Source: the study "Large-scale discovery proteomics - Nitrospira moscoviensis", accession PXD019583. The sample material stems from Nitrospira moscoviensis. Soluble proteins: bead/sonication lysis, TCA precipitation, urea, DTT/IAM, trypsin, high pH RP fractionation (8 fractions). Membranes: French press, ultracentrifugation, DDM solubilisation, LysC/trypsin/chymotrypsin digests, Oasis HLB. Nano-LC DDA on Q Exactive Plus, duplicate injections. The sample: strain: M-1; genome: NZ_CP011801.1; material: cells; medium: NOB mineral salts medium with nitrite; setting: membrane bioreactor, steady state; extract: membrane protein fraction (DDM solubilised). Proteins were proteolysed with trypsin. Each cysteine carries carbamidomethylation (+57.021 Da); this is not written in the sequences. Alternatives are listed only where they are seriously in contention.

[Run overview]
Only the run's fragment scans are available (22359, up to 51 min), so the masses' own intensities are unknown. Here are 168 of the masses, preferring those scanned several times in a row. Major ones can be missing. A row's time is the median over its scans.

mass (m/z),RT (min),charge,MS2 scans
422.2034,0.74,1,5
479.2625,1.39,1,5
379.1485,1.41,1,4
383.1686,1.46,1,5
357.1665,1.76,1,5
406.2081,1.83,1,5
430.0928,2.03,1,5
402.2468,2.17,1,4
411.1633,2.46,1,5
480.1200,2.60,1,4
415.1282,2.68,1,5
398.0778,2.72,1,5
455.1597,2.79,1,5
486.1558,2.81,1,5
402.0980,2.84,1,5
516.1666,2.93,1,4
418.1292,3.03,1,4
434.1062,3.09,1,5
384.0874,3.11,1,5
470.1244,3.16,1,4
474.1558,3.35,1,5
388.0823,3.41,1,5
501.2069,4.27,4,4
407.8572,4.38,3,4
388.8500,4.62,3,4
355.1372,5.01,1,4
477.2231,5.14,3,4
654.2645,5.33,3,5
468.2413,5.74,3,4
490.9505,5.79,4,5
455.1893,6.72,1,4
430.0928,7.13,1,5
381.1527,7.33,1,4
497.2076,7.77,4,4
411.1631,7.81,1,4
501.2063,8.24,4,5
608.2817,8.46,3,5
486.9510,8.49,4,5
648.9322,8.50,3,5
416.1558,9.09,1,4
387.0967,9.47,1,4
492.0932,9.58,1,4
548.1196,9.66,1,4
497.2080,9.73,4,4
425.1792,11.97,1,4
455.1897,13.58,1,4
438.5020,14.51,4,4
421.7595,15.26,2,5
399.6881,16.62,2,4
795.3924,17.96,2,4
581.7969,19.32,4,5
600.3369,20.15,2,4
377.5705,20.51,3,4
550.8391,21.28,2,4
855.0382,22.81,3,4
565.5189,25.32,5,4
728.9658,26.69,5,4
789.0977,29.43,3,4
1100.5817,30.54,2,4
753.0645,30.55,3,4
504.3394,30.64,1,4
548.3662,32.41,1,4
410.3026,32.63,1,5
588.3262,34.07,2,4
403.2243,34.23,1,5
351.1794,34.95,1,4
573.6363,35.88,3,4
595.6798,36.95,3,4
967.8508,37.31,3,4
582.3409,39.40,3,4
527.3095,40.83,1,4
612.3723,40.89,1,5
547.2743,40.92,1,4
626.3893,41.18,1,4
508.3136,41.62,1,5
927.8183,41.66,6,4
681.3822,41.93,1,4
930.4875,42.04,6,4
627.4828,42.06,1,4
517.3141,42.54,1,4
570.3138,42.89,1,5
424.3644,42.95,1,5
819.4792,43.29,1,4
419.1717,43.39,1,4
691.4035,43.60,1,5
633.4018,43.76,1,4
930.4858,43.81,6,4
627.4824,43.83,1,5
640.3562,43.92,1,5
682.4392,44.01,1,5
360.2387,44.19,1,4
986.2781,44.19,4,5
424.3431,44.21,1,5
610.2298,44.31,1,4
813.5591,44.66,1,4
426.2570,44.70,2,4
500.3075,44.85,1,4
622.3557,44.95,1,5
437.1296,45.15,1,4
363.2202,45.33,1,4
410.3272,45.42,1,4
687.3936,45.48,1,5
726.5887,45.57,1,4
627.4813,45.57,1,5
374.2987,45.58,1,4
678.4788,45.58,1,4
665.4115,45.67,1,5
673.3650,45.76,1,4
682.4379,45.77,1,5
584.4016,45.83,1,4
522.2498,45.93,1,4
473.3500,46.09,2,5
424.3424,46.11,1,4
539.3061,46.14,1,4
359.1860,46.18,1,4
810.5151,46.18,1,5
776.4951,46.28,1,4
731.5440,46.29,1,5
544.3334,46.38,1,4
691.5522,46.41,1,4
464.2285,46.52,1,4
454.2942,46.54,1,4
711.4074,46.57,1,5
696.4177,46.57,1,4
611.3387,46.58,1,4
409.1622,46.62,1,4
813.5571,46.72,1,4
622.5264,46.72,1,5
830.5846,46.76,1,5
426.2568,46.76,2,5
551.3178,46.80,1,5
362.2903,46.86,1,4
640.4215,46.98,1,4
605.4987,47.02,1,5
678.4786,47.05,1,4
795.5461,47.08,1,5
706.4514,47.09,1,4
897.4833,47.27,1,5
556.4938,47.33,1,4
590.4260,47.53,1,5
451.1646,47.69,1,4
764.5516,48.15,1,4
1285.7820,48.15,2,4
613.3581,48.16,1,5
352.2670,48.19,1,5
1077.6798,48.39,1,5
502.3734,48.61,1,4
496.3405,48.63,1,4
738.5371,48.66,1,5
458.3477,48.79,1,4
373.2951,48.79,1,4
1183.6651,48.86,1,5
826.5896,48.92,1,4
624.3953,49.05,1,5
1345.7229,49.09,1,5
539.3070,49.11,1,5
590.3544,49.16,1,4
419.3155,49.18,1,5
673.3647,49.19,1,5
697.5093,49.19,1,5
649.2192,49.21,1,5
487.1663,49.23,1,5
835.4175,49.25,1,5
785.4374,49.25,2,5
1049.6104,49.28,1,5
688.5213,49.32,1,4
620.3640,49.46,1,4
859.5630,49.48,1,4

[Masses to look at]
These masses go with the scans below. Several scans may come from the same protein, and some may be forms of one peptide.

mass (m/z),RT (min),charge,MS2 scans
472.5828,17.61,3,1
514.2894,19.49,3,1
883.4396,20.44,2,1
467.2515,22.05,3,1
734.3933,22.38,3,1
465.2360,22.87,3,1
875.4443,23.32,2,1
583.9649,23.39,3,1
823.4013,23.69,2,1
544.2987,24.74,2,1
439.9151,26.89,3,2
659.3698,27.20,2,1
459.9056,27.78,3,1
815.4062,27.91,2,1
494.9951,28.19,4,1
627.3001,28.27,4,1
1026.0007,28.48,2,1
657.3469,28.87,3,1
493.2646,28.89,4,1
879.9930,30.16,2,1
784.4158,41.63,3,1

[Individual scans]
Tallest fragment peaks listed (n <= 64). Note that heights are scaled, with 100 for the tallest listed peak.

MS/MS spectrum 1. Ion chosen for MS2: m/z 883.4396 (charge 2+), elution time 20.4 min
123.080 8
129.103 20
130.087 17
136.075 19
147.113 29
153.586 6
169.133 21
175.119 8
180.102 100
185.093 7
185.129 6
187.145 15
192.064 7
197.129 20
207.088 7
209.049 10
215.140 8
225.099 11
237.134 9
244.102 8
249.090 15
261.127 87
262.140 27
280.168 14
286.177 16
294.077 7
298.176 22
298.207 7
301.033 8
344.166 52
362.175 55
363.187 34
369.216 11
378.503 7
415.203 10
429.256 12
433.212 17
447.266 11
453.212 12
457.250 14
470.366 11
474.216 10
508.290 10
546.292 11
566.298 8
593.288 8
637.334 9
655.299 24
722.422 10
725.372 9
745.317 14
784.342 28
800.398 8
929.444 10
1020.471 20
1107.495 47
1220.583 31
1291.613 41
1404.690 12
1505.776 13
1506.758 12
Ion assignments:
  147.113 y1 +K
  262.140 y2 +D
  363.187 y3 +T
  655.299 y5 +YE
  784.342 y6 +E
  1020.471 y8 +HV
  1107.495 y9 +S
  1220.583 y10 +I
  1291.613 y11 +A
  1404.690 y12 +I
  1505.776 y13 +T
  261.127 b2 +IM[+15.9949]
  362.175 b3 +T
  546.292 b5 +IA
  129.103 y1-18
  130.087 y1-17
  474.216 y4-18
  197.129 b2-64
  298.176 b3-64
  344.166 b3-18
  457.250 b4-18
  185.129 internal IA
  187.145 internal TI-28
  207.088 internal SH-18
  215.140 internal TI
  225.099 internal SH
  237.134 internal HV
  249.090 internal M[+15.9949]T
  286.177 internal TIA
  433.212 internal M[+15.9949]TIA
  453.212 internal SHVE
  136.075 immonium Y
Interpretation: IM[+15.9949]TIAISHVEYETDK [secure, 99%]

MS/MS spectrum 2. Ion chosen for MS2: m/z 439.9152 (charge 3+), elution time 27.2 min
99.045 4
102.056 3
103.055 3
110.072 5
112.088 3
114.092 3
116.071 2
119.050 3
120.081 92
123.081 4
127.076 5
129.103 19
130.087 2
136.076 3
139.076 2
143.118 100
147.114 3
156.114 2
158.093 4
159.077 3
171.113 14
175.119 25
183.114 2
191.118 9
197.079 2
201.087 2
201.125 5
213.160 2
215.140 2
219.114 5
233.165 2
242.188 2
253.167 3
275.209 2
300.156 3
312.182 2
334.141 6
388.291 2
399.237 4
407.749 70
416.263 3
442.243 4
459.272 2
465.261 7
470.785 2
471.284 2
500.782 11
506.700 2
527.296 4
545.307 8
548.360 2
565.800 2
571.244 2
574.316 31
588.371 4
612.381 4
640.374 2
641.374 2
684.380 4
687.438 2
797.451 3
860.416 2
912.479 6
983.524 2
Ion assignments:
  175.119 y1 +R
  416.263 y3 +QI
  545.307 y4 +E
  407.749 y6^2 +IR
  465.261 y7^2 +D
  500.782 y8^2 +A
  574.316 y9^2 +F
  171.113 b2 +GL
  158.093 y1-17
  399.237 y3-17
  527.296 y4-18
  684.380 y5-17
  983.524 y8-17
  565.800 y9-17^2
  143.118 a2
  191.118 internal FA-28
  219.114 internal FA
  300.156 internal ADI
  334.141 internal FAD
  102.056 immonium E
  112.088 immonium R-17
  120.081 immonium F
Interpretation: GLFADIREQIR [secure, 99%]

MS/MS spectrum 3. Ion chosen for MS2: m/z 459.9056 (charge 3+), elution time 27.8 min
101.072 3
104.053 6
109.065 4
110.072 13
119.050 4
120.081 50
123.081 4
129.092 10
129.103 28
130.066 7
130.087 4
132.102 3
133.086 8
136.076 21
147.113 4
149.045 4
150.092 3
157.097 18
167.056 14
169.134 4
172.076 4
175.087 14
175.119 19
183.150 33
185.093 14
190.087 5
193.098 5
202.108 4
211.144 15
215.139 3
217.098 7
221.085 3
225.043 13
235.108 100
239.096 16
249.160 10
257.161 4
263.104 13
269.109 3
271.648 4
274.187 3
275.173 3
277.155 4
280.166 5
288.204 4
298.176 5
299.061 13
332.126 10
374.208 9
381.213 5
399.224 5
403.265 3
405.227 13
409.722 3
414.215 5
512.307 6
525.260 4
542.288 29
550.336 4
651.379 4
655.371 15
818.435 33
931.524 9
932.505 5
Ion assignments:
  175.119 y1 +R
  274.187 y2 +V
  405.227 y3 +M
  542.288 y4 +H
  271.648 y4^2
  655.371 y5 +I
  818.435 y6 +Y
  409.722 y6^2
  931.524 y7 +I
  263.104 b2 +DF
  257.161 y2-17
  525.260 y4-17
  332.126 b3-18
  235.108 a2
  157.097 internal SP-28
  183.150 internal PI-28
  185.093 internal SP
  211.144 internal PI
  249.160 internal IY-28
  269.109 internal HM
  277.155 internal IY
  280.166 internal SPI-18
  298.176 internal SPI
  374.208 internal PIY
  414.215 internal YIH
  104.053 immonium M
  110.072 immonium H
  120.081 immonium F
  136.076 immonium Y
Interpretation: DFSPIYIHMVR [secure, 99%]

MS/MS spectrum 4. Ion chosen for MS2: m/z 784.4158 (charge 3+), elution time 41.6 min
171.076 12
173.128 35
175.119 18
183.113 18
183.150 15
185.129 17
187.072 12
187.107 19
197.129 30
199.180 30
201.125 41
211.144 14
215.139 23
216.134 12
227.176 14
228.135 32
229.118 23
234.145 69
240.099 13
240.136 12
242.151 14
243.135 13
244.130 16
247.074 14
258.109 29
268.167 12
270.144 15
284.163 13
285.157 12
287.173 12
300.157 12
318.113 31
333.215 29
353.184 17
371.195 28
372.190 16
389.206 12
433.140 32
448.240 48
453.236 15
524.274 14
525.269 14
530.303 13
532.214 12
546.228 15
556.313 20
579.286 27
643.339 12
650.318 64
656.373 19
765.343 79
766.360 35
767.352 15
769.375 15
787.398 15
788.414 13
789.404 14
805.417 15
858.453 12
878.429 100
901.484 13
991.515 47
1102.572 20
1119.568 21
Ion assignments:
  234.145 y2 +SK
  333.215 y3 +V
  448.240 y4 +D
  579.286 y5 +M
  650.318 y6 +A
  765.343 y7 +D
  878.429 y8 +L
  991.515 y9 +L
  1119.568 y10 +Q
  201.125 b2 +LS
  389.206 b4 +ST
  805.417 b8
  216.134 y2-18
  183.113 b2-18
  270.144 b3-18
  371.195 b4-18
  656.373 b7-18
  787.398 b8-18
  173.128 a2
  185.129 internal LA
  187.072 internal DA
  187.107 internal VS
  197.129 internal TL-18
  199.180 internal LL-28
  215.139 internal TL
  227.176 internal LL
  228.135 internal VQ
  229.118 internal LD
  242.151 internal QL
  244.130 internal SGV
  247.074 internal MD
  285.157 internal GVQ
  300.157 internal LDA
  318.113 internal DAM
  372.190 internal SGVQ
  433.140 internal DAMD
Interpretation: LSSTLATMLASGVQLLDAMDVSK [secure, 99%]

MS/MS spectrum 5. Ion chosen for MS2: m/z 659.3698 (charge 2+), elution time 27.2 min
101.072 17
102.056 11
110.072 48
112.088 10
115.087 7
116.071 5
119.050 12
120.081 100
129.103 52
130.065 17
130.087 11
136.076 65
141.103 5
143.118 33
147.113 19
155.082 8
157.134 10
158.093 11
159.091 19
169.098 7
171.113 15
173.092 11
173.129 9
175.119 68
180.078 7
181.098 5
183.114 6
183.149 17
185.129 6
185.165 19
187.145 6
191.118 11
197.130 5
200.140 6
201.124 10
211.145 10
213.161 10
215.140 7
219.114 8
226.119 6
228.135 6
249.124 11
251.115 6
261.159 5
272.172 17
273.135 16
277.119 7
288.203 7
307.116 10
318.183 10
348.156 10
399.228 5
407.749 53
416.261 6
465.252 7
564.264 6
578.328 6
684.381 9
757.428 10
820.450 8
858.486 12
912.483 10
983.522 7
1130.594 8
The same neutral mass as scan 2, in a different charge state and at about the same time. Shared peaks include scan 2's b2, y1, y3 and y6^2.
Ion assignments:
  175.119 y1 +R
  288.203 y2 +I
  416.261 y3 +Q
  407.749 y6^2 +IRE
  171.113 b2 +GL
  318.183 b3 +F
  158.093 y1-17
  684.381 y5-17
  912.483 y7-17
  983.522 y8-17
  1130.594 y9-17
  143.118 a2
  101.072 immonium Q
  102.056 immonium E
  112.088 immonium R-17
  120.081 immonium F
Interpretation: GLFADIREQIR [secure, 99%]

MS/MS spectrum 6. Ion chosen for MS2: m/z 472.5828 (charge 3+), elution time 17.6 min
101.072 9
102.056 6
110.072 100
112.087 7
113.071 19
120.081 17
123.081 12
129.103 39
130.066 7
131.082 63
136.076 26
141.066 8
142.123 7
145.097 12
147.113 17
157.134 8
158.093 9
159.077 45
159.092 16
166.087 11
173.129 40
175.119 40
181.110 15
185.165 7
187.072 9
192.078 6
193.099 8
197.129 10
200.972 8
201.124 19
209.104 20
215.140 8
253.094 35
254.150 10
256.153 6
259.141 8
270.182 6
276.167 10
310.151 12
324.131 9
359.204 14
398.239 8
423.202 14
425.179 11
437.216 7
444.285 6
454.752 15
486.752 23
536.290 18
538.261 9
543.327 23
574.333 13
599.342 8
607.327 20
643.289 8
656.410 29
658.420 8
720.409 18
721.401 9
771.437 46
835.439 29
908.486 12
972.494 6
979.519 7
Ion assignments:
  175.119 y1 +R
  276.167 y2 +T
  423.202 y3 +M[+15.9949]
  536.290 y4 +L
  607.327 y5 +A
  720.409 y6 +L
  835.439 y7 +D
  972.494 y8 +H
  486.752 y8^2
  159.077 b2 +AS
  158.093 y1-17
  259.141 y2-17
  359.204 y3-64
  543.327 y5-64
  656.410 y6-64
  771.437 y7-64
  454.752 y8-64^2
  141.066 b2-18
  254.150 b3-18
  131.082 a2
  310.151 internal TAH
  324.131 internal AHD
  425.179 internal TAHD
  437.216 internal AHDL
  110.072 immonium H
  112.087 immonium R-17
Interpretation: ASLTAHDLALM[+15.9949]TR [secure, 99%]

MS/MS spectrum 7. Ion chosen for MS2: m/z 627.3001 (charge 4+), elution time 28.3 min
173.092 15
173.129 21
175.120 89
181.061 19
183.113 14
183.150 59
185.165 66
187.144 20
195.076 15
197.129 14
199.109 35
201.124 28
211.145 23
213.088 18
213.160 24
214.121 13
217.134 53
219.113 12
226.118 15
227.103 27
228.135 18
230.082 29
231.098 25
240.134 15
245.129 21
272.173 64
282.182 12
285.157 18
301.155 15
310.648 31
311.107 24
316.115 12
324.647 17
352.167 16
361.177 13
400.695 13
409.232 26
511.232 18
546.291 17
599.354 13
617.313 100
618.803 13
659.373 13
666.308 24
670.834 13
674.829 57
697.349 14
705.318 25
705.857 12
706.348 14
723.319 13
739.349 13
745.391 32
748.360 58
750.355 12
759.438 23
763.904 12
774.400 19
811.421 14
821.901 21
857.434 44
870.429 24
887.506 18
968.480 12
Ion assignments:
  175.120 y1 +R
  857.434 y6
  617.313 y9^2 +GYR
  674.829 y10^2 +N[+0.9840]
  748.360 y11^2 +F
  821.901 y12^2 +F
  870.429 y13^2 +P
  316.115 b3 +EEG
  666.308 b6 +GRH
  511.232 b5-18
  324.647 b6-18^2
  231.098 a2
Interpretation: EEGGRHTPFFN[+0.9840]GYRPQFYFR [probable, 90%]

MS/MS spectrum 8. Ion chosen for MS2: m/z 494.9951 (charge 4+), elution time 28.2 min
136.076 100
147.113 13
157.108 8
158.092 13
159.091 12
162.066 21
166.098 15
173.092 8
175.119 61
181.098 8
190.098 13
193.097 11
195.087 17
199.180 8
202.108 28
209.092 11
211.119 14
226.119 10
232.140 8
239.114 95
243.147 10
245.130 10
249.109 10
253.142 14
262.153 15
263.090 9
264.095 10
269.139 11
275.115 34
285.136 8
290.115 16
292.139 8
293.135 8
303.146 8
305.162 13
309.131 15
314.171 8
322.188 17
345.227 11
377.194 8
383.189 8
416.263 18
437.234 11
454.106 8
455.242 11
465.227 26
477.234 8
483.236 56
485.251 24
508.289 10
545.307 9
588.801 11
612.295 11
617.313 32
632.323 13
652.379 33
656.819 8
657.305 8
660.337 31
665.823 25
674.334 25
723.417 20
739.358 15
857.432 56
Compared with scan 7, this peptide measures about 529.22 Da lighter. Recurring here: scan 7's y1, y6 and y9^2.
Ion assignments:
  175.119 y1 +R
  322.188 y2 +F
  485.251 y3 +Y
  632.323 y4 +F
  857.432 y6 +PQ
  588.801 y8^2 +YR
  617.313 y9^2 +G
  674.334 y10^2 +N
  239.114 b2 +HT
  483.236 b4 +PF
  157.108 y1-18
  158.092 y1-17
  305.162 y2-17
  665.823 y10-17^2
  739.358 y11-17^2
  465.227 b4-18
  612.295 b5-18
  211.119 a2
  455.242 a4
  226.119 internal PQ
  245.130 internal PF
  377.194 internal GYR
  136.076 immonium Y
Interpretation: HTPFFNGYRPQFYFR [secure, 99%]
Further peaks fit a co-eluting peptide: RIPGLDAVDEAIGR (3+, m/z 494.61): y2 232.140, y3 345.227, y4 416.263, y5 545.307, b6 652.379, y6 660.337, b7 723.417

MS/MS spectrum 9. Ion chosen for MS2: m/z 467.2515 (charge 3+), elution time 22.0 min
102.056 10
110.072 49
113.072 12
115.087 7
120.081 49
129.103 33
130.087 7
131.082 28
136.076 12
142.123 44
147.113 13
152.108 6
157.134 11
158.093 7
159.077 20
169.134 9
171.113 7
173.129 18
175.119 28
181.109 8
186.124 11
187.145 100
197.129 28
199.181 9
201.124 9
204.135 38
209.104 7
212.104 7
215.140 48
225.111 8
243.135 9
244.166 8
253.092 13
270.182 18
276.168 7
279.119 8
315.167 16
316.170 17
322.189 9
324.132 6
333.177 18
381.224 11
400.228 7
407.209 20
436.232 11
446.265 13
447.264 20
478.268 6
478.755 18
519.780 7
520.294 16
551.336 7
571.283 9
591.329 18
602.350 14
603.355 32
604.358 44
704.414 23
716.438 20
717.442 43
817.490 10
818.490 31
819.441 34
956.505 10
Relative to scan 6, this peptide measures about 15.99 Da lighter. Recurring here: scan 6's b2, y1 and y2. Shifted by that mass: scan 6's y3 to 407.209, y4 to 520.294, y5 to 591.329, y6 to 704.414, y7 to 819.441.
Ion assignments:
  175.119 y1 +R
  276.168 y2 +T
  407.209 y3 +M
  520.294 y4 +L
  591.329 y5 +A
  704.414 y6 +L
  819.441 y7 +D
  956.505 y8 +H
  478.755 y8^2
  159.077 b2 +AS
  158.093 y1-17
  131.082 a2
  244.166 a3
  316.170 internal ALM
  324.132 internal AHD
  110.072 immonium H
Interpretation: ASLTAHDLALMTR [secure, 99%]

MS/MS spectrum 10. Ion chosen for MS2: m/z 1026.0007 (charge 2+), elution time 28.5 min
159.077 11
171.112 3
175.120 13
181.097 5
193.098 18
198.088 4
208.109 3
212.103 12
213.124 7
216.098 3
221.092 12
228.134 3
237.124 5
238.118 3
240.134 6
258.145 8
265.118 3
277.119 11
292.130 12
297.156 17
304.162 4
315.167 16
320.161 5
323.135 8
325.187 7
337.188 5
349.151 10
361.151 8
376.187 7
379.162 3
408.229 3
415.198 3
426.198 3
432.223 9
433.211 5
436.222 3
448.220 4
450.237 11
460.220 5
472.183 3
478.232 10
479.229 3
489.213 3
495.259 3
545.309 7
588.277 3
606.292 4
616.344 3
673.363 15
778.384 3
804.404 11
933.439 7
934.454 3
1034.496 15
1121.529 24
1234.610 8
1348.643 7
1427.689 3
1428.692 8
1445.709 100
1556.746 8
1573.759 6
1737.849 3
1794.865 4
Ion assignments: no ion series assigned
Interpretation: unknown

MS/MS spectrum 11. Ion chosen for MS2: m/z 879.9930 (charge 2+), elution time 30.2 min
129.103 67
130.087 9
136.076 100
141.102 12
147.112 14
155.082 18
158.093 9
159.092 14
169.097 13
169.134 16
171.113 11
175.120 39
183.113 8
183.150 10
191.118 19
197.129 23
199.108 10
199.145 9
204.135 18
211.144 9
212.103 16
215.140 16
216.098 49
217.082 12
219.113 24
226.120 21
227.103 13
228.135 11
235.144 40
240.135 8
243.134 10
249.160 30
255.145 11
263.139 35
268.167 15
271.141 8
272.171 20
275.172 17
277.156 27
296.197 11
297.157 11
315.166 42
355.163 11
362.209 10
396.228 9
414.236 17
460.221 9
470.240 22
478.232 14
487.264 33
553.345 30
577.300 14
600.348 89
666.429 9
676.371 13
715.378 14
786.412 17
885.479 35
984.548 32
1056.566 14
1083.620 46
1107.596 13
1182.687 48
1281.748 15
Ion assignments:
  175.120 y1 +R
  487.264 y4 +PQS
  600.348 y5 +L
  715.378 y6 +D
  786.412 y7 +A
  885.479 y8 +V
  984.548 y9 +V
  1083.620 y10 +V
  1182.687 y11 +V
  1281.748 y12 +V
  263.139 b2 +YV
  478.232 b4 +SQ
  577.300 b5 +V
  676.371 b6 +V
  158.093 y1-17
  470.240 y4-17
  460.221 b4-18
  235.144 a2
  171.113 internal VA
  183.150 internal LP-28
  199.145 internal VV
  211.144 internal LP
  216.098 internal SQ
  226.120 internal PQ
  228.135 internal QV
  297.157 internal VSQ-18
  315.166 internal VSQ
  414.236 internal VSQV
  136.076 immonium Y
Interpretation: YVSQVVVVVADLPQSR [secure, 99%]

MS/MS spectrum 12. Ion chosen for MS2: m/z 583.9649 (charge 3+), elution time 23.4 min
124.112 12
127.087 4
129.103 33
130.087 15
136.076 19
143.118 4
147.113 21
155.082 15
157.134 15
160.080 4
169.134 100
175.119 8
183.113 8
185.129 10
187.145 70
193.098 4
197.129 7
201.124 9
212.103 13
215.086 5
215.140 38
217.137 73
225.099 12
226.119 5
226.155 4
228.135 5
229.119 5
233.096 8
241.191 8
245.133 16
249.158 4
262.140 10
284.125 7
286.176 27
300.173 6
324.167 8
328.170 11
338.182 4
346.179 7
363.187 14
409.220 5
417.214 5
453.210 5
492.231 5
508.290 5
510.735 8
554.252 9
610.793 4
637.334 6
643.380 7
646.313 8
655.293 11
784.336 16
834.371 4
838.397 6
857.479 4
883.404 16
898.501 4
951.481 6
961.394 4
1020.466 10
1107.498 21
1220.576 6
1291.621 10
Against scan 1, this peptide measures about 15.99 Da lighter. Shared peaks include that scan's y2, y3, y5, y6, y8, y9, y10 and y11. Shifted by that mass: that scan's b2 to 245.133, b3 to 346.179.
Ion assignments:
  147.113 y1 +K
  262.140 y2 +D
  363.187 y3 +T
  492.231 y4 +E
  655.293 y5 +Y
  784.336 y6 +E
  883.404 y7 +V
  1020.466 y8 +H
  510.735 y8^2
  1107.498 y9 +S
  554.252 y9^2
  1220.576 y10 +I
  610.793 y10^2
  1291.621 y11 +A
  646.313 y11^2
  245.133 b2 +IM
  346.179 b3 +T
  643.380 b6 +IAI
  129.103 y1-18
  130.087 y1-17
  328.170 b3-18
  217.137 a2
  286.176 internal TIA
  324.167 internal SHV
  338.182 internal ISH
  409.220 internal AISH
  417.214 internal MTIA
  453.210 internal SHVE
  136.076 immonium Y
Interpretation: IMTIAISHVEYETDK [secure, 99%]

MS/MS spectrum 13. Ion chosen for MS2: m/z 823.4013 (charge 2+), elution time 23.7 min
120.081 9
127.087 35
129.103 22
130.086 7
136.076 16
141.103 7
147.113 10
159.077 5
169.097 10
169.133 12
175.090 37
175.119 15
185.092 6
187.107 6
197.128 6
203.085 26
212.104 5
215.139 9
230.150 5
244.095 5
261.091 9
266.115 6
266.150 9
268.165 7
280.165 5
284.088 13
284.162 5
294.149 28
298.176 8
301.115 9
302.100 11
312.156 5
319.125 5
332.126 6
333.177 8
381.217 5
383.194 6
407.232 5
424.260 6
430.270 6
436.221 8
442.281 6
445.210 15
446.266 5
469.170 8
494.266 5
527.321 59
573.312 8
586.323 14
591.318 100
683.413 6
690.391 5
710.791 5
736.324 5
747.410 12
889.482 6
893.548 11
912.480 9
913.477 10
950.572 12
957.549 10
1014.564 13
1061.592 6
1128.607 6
Ion assignments:
  147.113 y1 +K
  294.149 y2 +M[+15.9949]
  407.232 y3 +I
  494.266 y4 +S
  591.318 y5 +P
  690.391 y6 +V
  747.410 y7 +G
  957.549 y9 +PL
  1014.564 y10 +G
  203.085 b2 +AM
  332.126 b3 +E
  129.103 y1-18
  130.086 y1-17
  230.150 y2-64
  430.270 y4-64
  527.321 y5-64
  573.312 y5-18
  683.413 y7-64
  893.548 y9-64
  950.572 y10-64
  175.090 a2
  266.150 internal VPS-18
  268.165 internal GPL
  280.165 internal PSI-18
  284.088 internal EGD-18
  284.162 internal VPS
  298.176 internal PSI
  301.115 internal GDQ
  302.100 internal EGD
  445.210 internal PSIM[+15.9949]
Interpretation: AMEGDQGPLGVPSIM[+15.9949]K [secure, 99%]

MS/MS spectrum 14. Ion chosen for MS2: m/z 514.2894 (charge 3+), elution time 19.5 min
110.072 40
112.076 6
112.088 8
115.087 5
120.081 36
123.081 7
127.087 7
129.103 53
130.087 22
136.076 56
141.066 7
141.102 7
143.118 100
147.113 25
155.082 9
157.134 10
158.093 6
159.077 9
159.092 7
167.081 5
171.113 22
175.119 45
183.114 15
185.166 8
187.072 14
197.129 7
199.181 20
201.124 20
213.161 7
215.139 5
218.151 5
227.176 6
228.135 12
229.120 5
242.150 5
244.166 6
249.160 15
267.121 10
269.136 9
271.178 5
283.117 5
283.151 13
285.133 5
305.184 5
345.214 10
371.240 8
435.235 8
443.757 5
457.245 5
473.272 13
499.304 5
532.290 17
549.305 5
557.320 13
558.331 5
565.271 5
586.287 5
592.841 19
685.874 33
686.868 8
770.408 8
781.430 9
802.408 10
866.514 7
Ion assignments:
  175.119 y1 +R
  443.757 y7^2
  557.320 y10^2 +GGL
  592.841 y11^2 +A
  685.874 y13^2 +GE
  171.113 b2 +AV
  228.135 b3 +G
  158.093 y1-17
  143.118 a2
  112.088 immonium R-17
Interpretation: AVGEAGGLVVEEVRR [probable, 90%]

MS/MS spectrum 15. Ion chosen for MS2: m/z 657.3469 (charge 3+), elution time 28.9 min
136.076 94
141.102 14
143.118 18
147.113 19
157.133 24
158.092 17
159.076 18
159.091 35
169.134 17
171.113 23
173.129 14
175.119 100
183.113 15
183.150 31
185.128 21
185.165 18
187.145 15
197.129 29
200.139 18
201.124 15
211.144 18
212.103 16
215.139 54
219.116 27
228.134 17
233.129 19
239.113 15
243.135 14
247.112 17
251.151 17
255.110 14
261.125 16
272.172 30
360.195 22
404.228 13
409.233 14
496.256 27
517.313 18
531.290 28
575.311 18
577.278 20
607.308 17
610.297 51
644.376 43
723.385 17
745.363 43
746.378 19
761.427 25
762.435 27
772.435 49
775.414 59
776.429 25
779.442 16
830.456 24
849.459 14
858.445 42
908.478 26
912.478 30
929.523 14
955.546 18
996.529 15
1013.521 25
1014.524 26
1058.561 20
Ion assignments:
  175.119 y1 +R
  531.290 y5
  644.376 y6 +I
  775.414 y7 +M
  912.478 y8 +H
  1013.521 y9 +T
  577.278 b5
  745.363 b7 +PA
  858.445 b8 +L
  1058.561 b10 +VT
  158.092 y1-17
  830.456 a8
  228.134 internal AVG
  1014.524 y9 M+1
Interpretation: RSGEFPALVTHMIAVGER [secure, 99%]

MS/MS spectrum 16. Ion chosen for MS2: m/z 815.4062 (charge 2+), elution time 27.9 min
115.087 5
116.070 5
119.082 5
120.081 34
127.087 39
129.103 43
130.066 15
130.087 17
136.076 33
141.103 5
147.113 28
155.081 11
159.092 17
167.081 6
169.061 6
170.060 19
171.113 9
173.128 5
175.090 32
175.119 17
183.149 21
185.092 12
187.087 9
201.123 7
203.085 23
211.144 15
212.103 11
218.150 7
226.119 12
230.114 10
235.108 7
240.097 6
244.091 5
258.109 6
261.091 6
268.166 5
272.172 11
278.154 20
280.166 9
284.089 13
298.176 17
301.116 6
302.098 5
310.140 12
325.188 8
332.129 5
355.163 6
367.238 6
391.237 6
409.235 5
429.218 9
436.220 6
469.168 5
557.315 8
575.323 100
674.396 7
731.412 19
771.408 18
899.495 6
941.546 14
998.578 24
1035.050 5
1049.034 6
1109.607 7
Compared with scan 13, this peptide measures about 15.99 Da lighter. Shared peaks include scan 13's b2, b3 and y1. Shifted by that mass: that scan's y2 to 278.154, y3 to 391.237, y5 to 575.323, y6 to 674.396, y7 to 731.412.
Ion assignments:
  147.113 y1 +K
  278.154 y2 +M
  391.237 y3 +I
  575.323 y5 +PS
  674.396 y6 +V
  731.412 y7 +G
  941.546 y9 +PL
  998.578 y10 +G
  203.085 b2 +AM
  332.129 b3 +E
  129.103 y1-18
  130.087 y1-17
  557.315 y5-18
  1109.607 y11-17
  175.090 a2
  268.166 internal GPL
  280.166 internal PSI-18
  284.089 internal EGD-18
  298.176 internal PSI
  301.116 internal GDQ
  302.098 internal EGD
  325.188 internal GPLG
  429.218 internal PSIM
Interpretation: AMEGDQGPLGVPSIMK [secure, 99%]

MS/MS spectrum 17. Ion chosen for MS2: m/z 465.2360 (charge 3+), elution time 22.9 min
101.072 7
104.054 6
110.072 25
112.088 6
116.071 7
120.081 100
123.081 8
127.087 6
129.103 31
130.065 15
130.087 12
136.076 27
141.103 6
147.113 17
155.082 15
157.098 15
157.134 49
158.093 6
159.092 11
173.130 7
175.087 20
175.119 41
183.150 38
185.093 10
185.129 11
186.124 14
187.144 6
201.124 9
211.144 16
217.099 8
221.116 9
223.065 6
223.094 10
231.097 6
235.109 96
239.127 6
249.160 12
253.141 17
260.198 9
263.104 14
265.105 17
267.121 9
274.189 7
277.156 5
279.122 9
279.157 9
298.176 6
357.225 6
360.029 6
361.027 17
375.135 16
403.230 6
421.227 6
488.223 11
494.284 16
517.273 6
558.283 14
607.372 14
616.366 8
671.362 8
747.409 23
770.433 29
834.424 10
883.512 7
Relative to scan 3, this peptide measures about 15.99 Da heavier. Shared peaks include scan 3's b2, y1 and y2. Moved by the same mass: scan 3's y3 to 421.227, y4 to 558.283, y5 to 671.362, y6 to 834.424.
Ion assignments:
  175.119 y1 +R
  274.189 y2 +V
  421.227 y3 +M[+15.9949]
  558.283 y4 +H
  671.362 y5 +I
  834.424 y6 +Y
  263.104 b2 +DF
  158.093 y1-17
  357.225 y3-64
  494.284 y4-64
  607.372 y5-64
  770.433 y6-64
  883.512 y7-64
  235.109 a2
  298.176 internal SPI
  104.054 immonium M
  110.072 immonium H
  112.088 immonium R-17
  120.081 immonium F
  136.076 immonium Y
Interpretation: DFSPIYIHM[+15.9949]VR [secure, 99%]

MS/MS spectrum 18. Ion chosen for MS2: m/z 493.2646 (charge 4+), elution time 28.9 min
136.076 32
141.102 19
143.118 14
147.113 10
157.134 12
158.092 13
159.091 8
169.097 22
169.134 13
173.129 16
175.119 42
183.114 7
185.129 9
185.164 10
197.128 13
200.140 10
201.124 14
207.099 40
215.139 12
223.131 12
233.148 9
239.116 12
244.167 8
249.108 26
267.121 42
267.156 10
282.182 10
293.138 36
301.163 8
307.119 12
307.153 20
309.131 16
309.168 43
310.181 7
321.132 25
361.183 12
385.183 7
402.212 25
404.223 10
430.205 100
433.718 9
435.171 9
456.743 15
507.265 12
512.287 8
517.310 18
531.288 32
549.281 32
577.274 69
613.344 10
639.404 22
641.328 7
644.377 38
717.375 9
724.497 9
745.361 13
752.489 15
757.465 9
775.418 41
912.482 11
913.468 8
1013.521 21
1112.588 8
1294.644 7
Same neutral mass as scan 15, in a different charge state and at about the same time. The peaks in common include that scan's b5, b7, y1, y5, y6, y7, y8 and y9.
Ion assignments:
  175.119 y1 +R
  361.183 y3 +GE
  531.288 y5 +AV
  644.377 y6 +I
  775.418 y7 +M
  912.482 y8 +H
  456.743 y8^2
  1013.521 y9 +T
  507.265 y9^2
  1112.588 y10 +V
  613.344 y11^2 +L
  301.163 b3 +RSG
  430.205 b4 +E
  577.274 b5 +F
  745.361 b7 +PA
  158.092 y1-17
  402.212 a4
  549.281 a5
  717.375 a7
  282.182 internal PAL
Interpretation: RSGEFPALVTHMIAVGER [secure, 99%]

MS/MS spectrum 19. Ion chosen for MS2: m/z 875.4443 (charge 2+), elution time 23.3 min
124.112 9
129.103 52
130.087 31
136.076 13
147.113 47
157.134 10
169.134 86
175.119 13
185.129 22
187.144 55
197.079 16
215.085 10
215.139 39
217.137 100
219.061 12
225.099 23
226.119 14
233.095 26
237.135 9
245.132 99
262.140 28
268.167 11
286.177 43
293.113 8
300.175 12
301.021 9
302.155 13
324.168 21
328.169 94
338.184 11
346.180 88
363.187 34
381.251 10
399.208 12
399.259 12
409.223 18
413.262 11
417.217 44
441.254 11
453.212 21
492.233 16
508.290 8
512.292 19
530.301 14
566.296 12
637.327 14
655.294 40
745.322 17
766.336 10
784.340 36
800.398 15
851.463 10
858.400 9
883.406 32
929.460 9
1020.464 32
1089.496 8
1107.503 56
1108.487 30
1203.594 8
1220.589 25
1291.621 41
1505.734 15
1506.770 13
The same neutral mass as scan 12, in a different charge state and at about the same time. The peaks in common include scan 12's y4, y5, y6, y7, y8, y9, y10 and y11.
Ion assignments:
  147.113 y1 +K
  262.140 y2 +D
  363.187 y3 +T
  492.233 y4 +E
  655.294 y5 +Y
  784.340 y6 +E
  883.406 y7 +V
  1020.464 y8 +H
  1107.503 y9 +S
  1220.589 y10 +I
  1291.621 y11 +A
  245.132 b2 +IM
  346.180 b3 +T
  530.301 b5 +IA
  129.103 y1-18
  130.087 y1-17
  1089.496 y9-18
  328.169 b3-18
  441.254 b4-18
  512.292 b5-18
  217.137 a2
  157.134 internal IA-28
  185.129 internal IA
  187.144 internal TI-28
  215.085 internal MT-18
  215.139 internal TI
  225.099 internal SH
  233.095 internal MT
  237.135 internal HV
  268.167 internal TIA-18
  286.177 internal TIA
  293.113 internal EY
  324.168 internal SHV
  338.184 internal ISH
  399.259 internal TIAI
  409.223 internal AISH
  417.217 internal MTIA
  453.212 internal SHVE
  136.076 immonium Y
Interpretation: IMTIAISHVEYETDK [secure, 99%]

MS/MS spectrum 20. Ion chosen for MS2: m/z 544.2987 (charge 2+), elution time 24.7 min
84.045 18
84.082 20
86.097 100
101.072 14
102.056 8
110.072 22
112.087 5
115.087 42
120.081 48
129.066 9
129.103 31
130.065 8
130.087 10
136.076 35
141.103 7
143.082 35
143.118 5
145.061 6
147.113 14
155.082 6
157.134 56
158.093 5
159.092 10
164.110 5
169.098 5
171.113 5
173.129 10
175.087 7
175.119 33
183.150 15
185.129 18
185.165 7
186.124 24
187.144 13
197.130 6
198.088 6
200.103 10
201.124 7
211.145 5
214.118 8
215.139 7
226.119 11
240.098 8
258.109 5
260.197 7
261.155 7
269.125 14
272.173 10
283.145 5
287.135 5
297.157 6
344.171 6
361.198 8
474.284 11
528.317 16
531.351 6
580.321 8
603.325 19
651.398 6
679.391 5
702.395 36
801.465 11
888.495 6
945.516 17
Ion assignments:
  175.119 y1 +R
  361.198 y2 +W
  474.284 y3 +L
  603.325 y4 +E
  702.395 y5 +V
  801.465 y6 +V
  888.495 y7 +S
  945.516 y8 +G
  143.082 b2 +AA
  200.103 b3 +G
  287.135 b4 +S
  158.093 y1-17
  344.171 y2-17
  269.125 b4-18
  115.087 a2
  84.045 immonium E-18
  86.097 immonium L/I
  102.056 immonium E
  112.087 immonium R-17
  159.092 immonium W
Interpretation: AAGSVVELWR [secure, 99%]

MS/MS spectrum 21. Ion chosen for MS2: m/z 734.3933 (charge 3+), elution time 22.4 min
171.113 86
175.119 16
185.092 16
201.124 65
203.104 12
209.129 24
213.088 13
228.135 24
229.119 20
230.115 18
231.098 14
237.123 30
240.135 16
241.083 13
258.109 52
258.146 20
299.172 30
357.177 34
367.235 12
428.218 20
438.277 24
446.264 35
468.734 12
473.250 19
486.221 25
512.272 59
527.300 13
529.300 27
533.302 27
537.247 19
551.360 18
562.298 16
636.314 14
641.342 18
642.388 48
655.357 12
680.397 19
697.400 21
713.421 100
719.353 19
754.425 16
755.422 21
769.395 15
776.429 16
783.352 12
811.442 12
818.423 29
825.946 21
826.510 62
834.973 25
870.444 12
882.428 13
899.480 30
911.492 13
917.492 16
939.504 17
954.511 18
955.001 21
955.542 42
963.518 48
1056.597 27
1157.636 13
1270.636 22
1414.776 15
Ion assignments: no ion series assigned
Interpretation: unidentified

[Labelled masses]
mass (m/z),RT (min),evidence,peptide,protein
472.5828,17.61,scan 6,ASLTAHDLALM[+15.9949]TR,gspF
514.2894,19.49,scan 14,AVGEAGGLVVEEVRR,hppA
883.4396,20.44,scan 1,IM[+15.9949]TIAISHVEYETDK,tufB
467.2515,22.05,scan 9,ASLTAHDLALMTR,gspF
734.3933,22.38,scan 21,unlabelled,-
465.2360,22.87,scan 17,DFSPIYIHM[+15.9949]VR,gspF
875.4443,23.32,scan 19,IMTIAISHVEYETDK,tufB
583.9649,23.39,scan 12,IMTIAISHVEYETDK,tufB
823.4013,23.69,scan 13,AMEGDQGPLGVPSIM[+15.9949]K,tufB
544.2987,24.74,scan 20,AAGSVVELWR,DUF4136 domain-containing protein (A0A0K2G8P2)
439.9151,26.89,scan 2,GLFADIREQIR,gspF
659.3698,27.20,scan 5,GLFADIREQIR,gspF
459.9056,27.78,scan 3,DFSPIYIHMVR,gspF
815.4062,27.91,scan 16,AMEGDQGPLGVPSIMK,tufB
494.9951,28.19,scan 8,HTPFFNGYRPQFYFR,tufB
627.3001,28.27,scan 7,EEGGRHTPFFN[+0.9840]GYRPQFYFR,tufB
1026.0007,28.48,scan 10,unlabelled,-
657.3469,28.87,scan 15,RSGEFPALVTHMIAVGER,gspF
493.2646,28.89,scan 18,RSGEFPALVTHMIAVGER,gspF
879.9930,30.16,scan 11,YVSQVVVVVADLPQSR,DUF4136 domain-containing protein (A0A0K2G8P2)
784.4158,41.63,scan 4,LSSTLATMLASGVQLLDAMDVSK,gspF

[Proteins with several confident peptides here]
- Scans 1, 7, 8, 12, 13, 16 and 19: 4 peptides of Elongation factor Tu (tufB, A0A0K2G9S8). These scans cover residues 65-79, 183-198 and 322-341 of its 401 residues.
- Scans 2, 3, 4, 5, 6, 9, 15, 17 and 18: 5 peptides of General secretion pathway protein F (gspF, A0A0K2GC48). These scans cover residues 66-78, 108-118, 133-143, 279-301 and 332-349 of its 410 residues.
- Scans 11 and 20: 2 peptides of DUF4136 domain-containing protein (NITMOv2_0893, A0A0K2G8P2). These scans cover residues 136-161 of its 212 residues.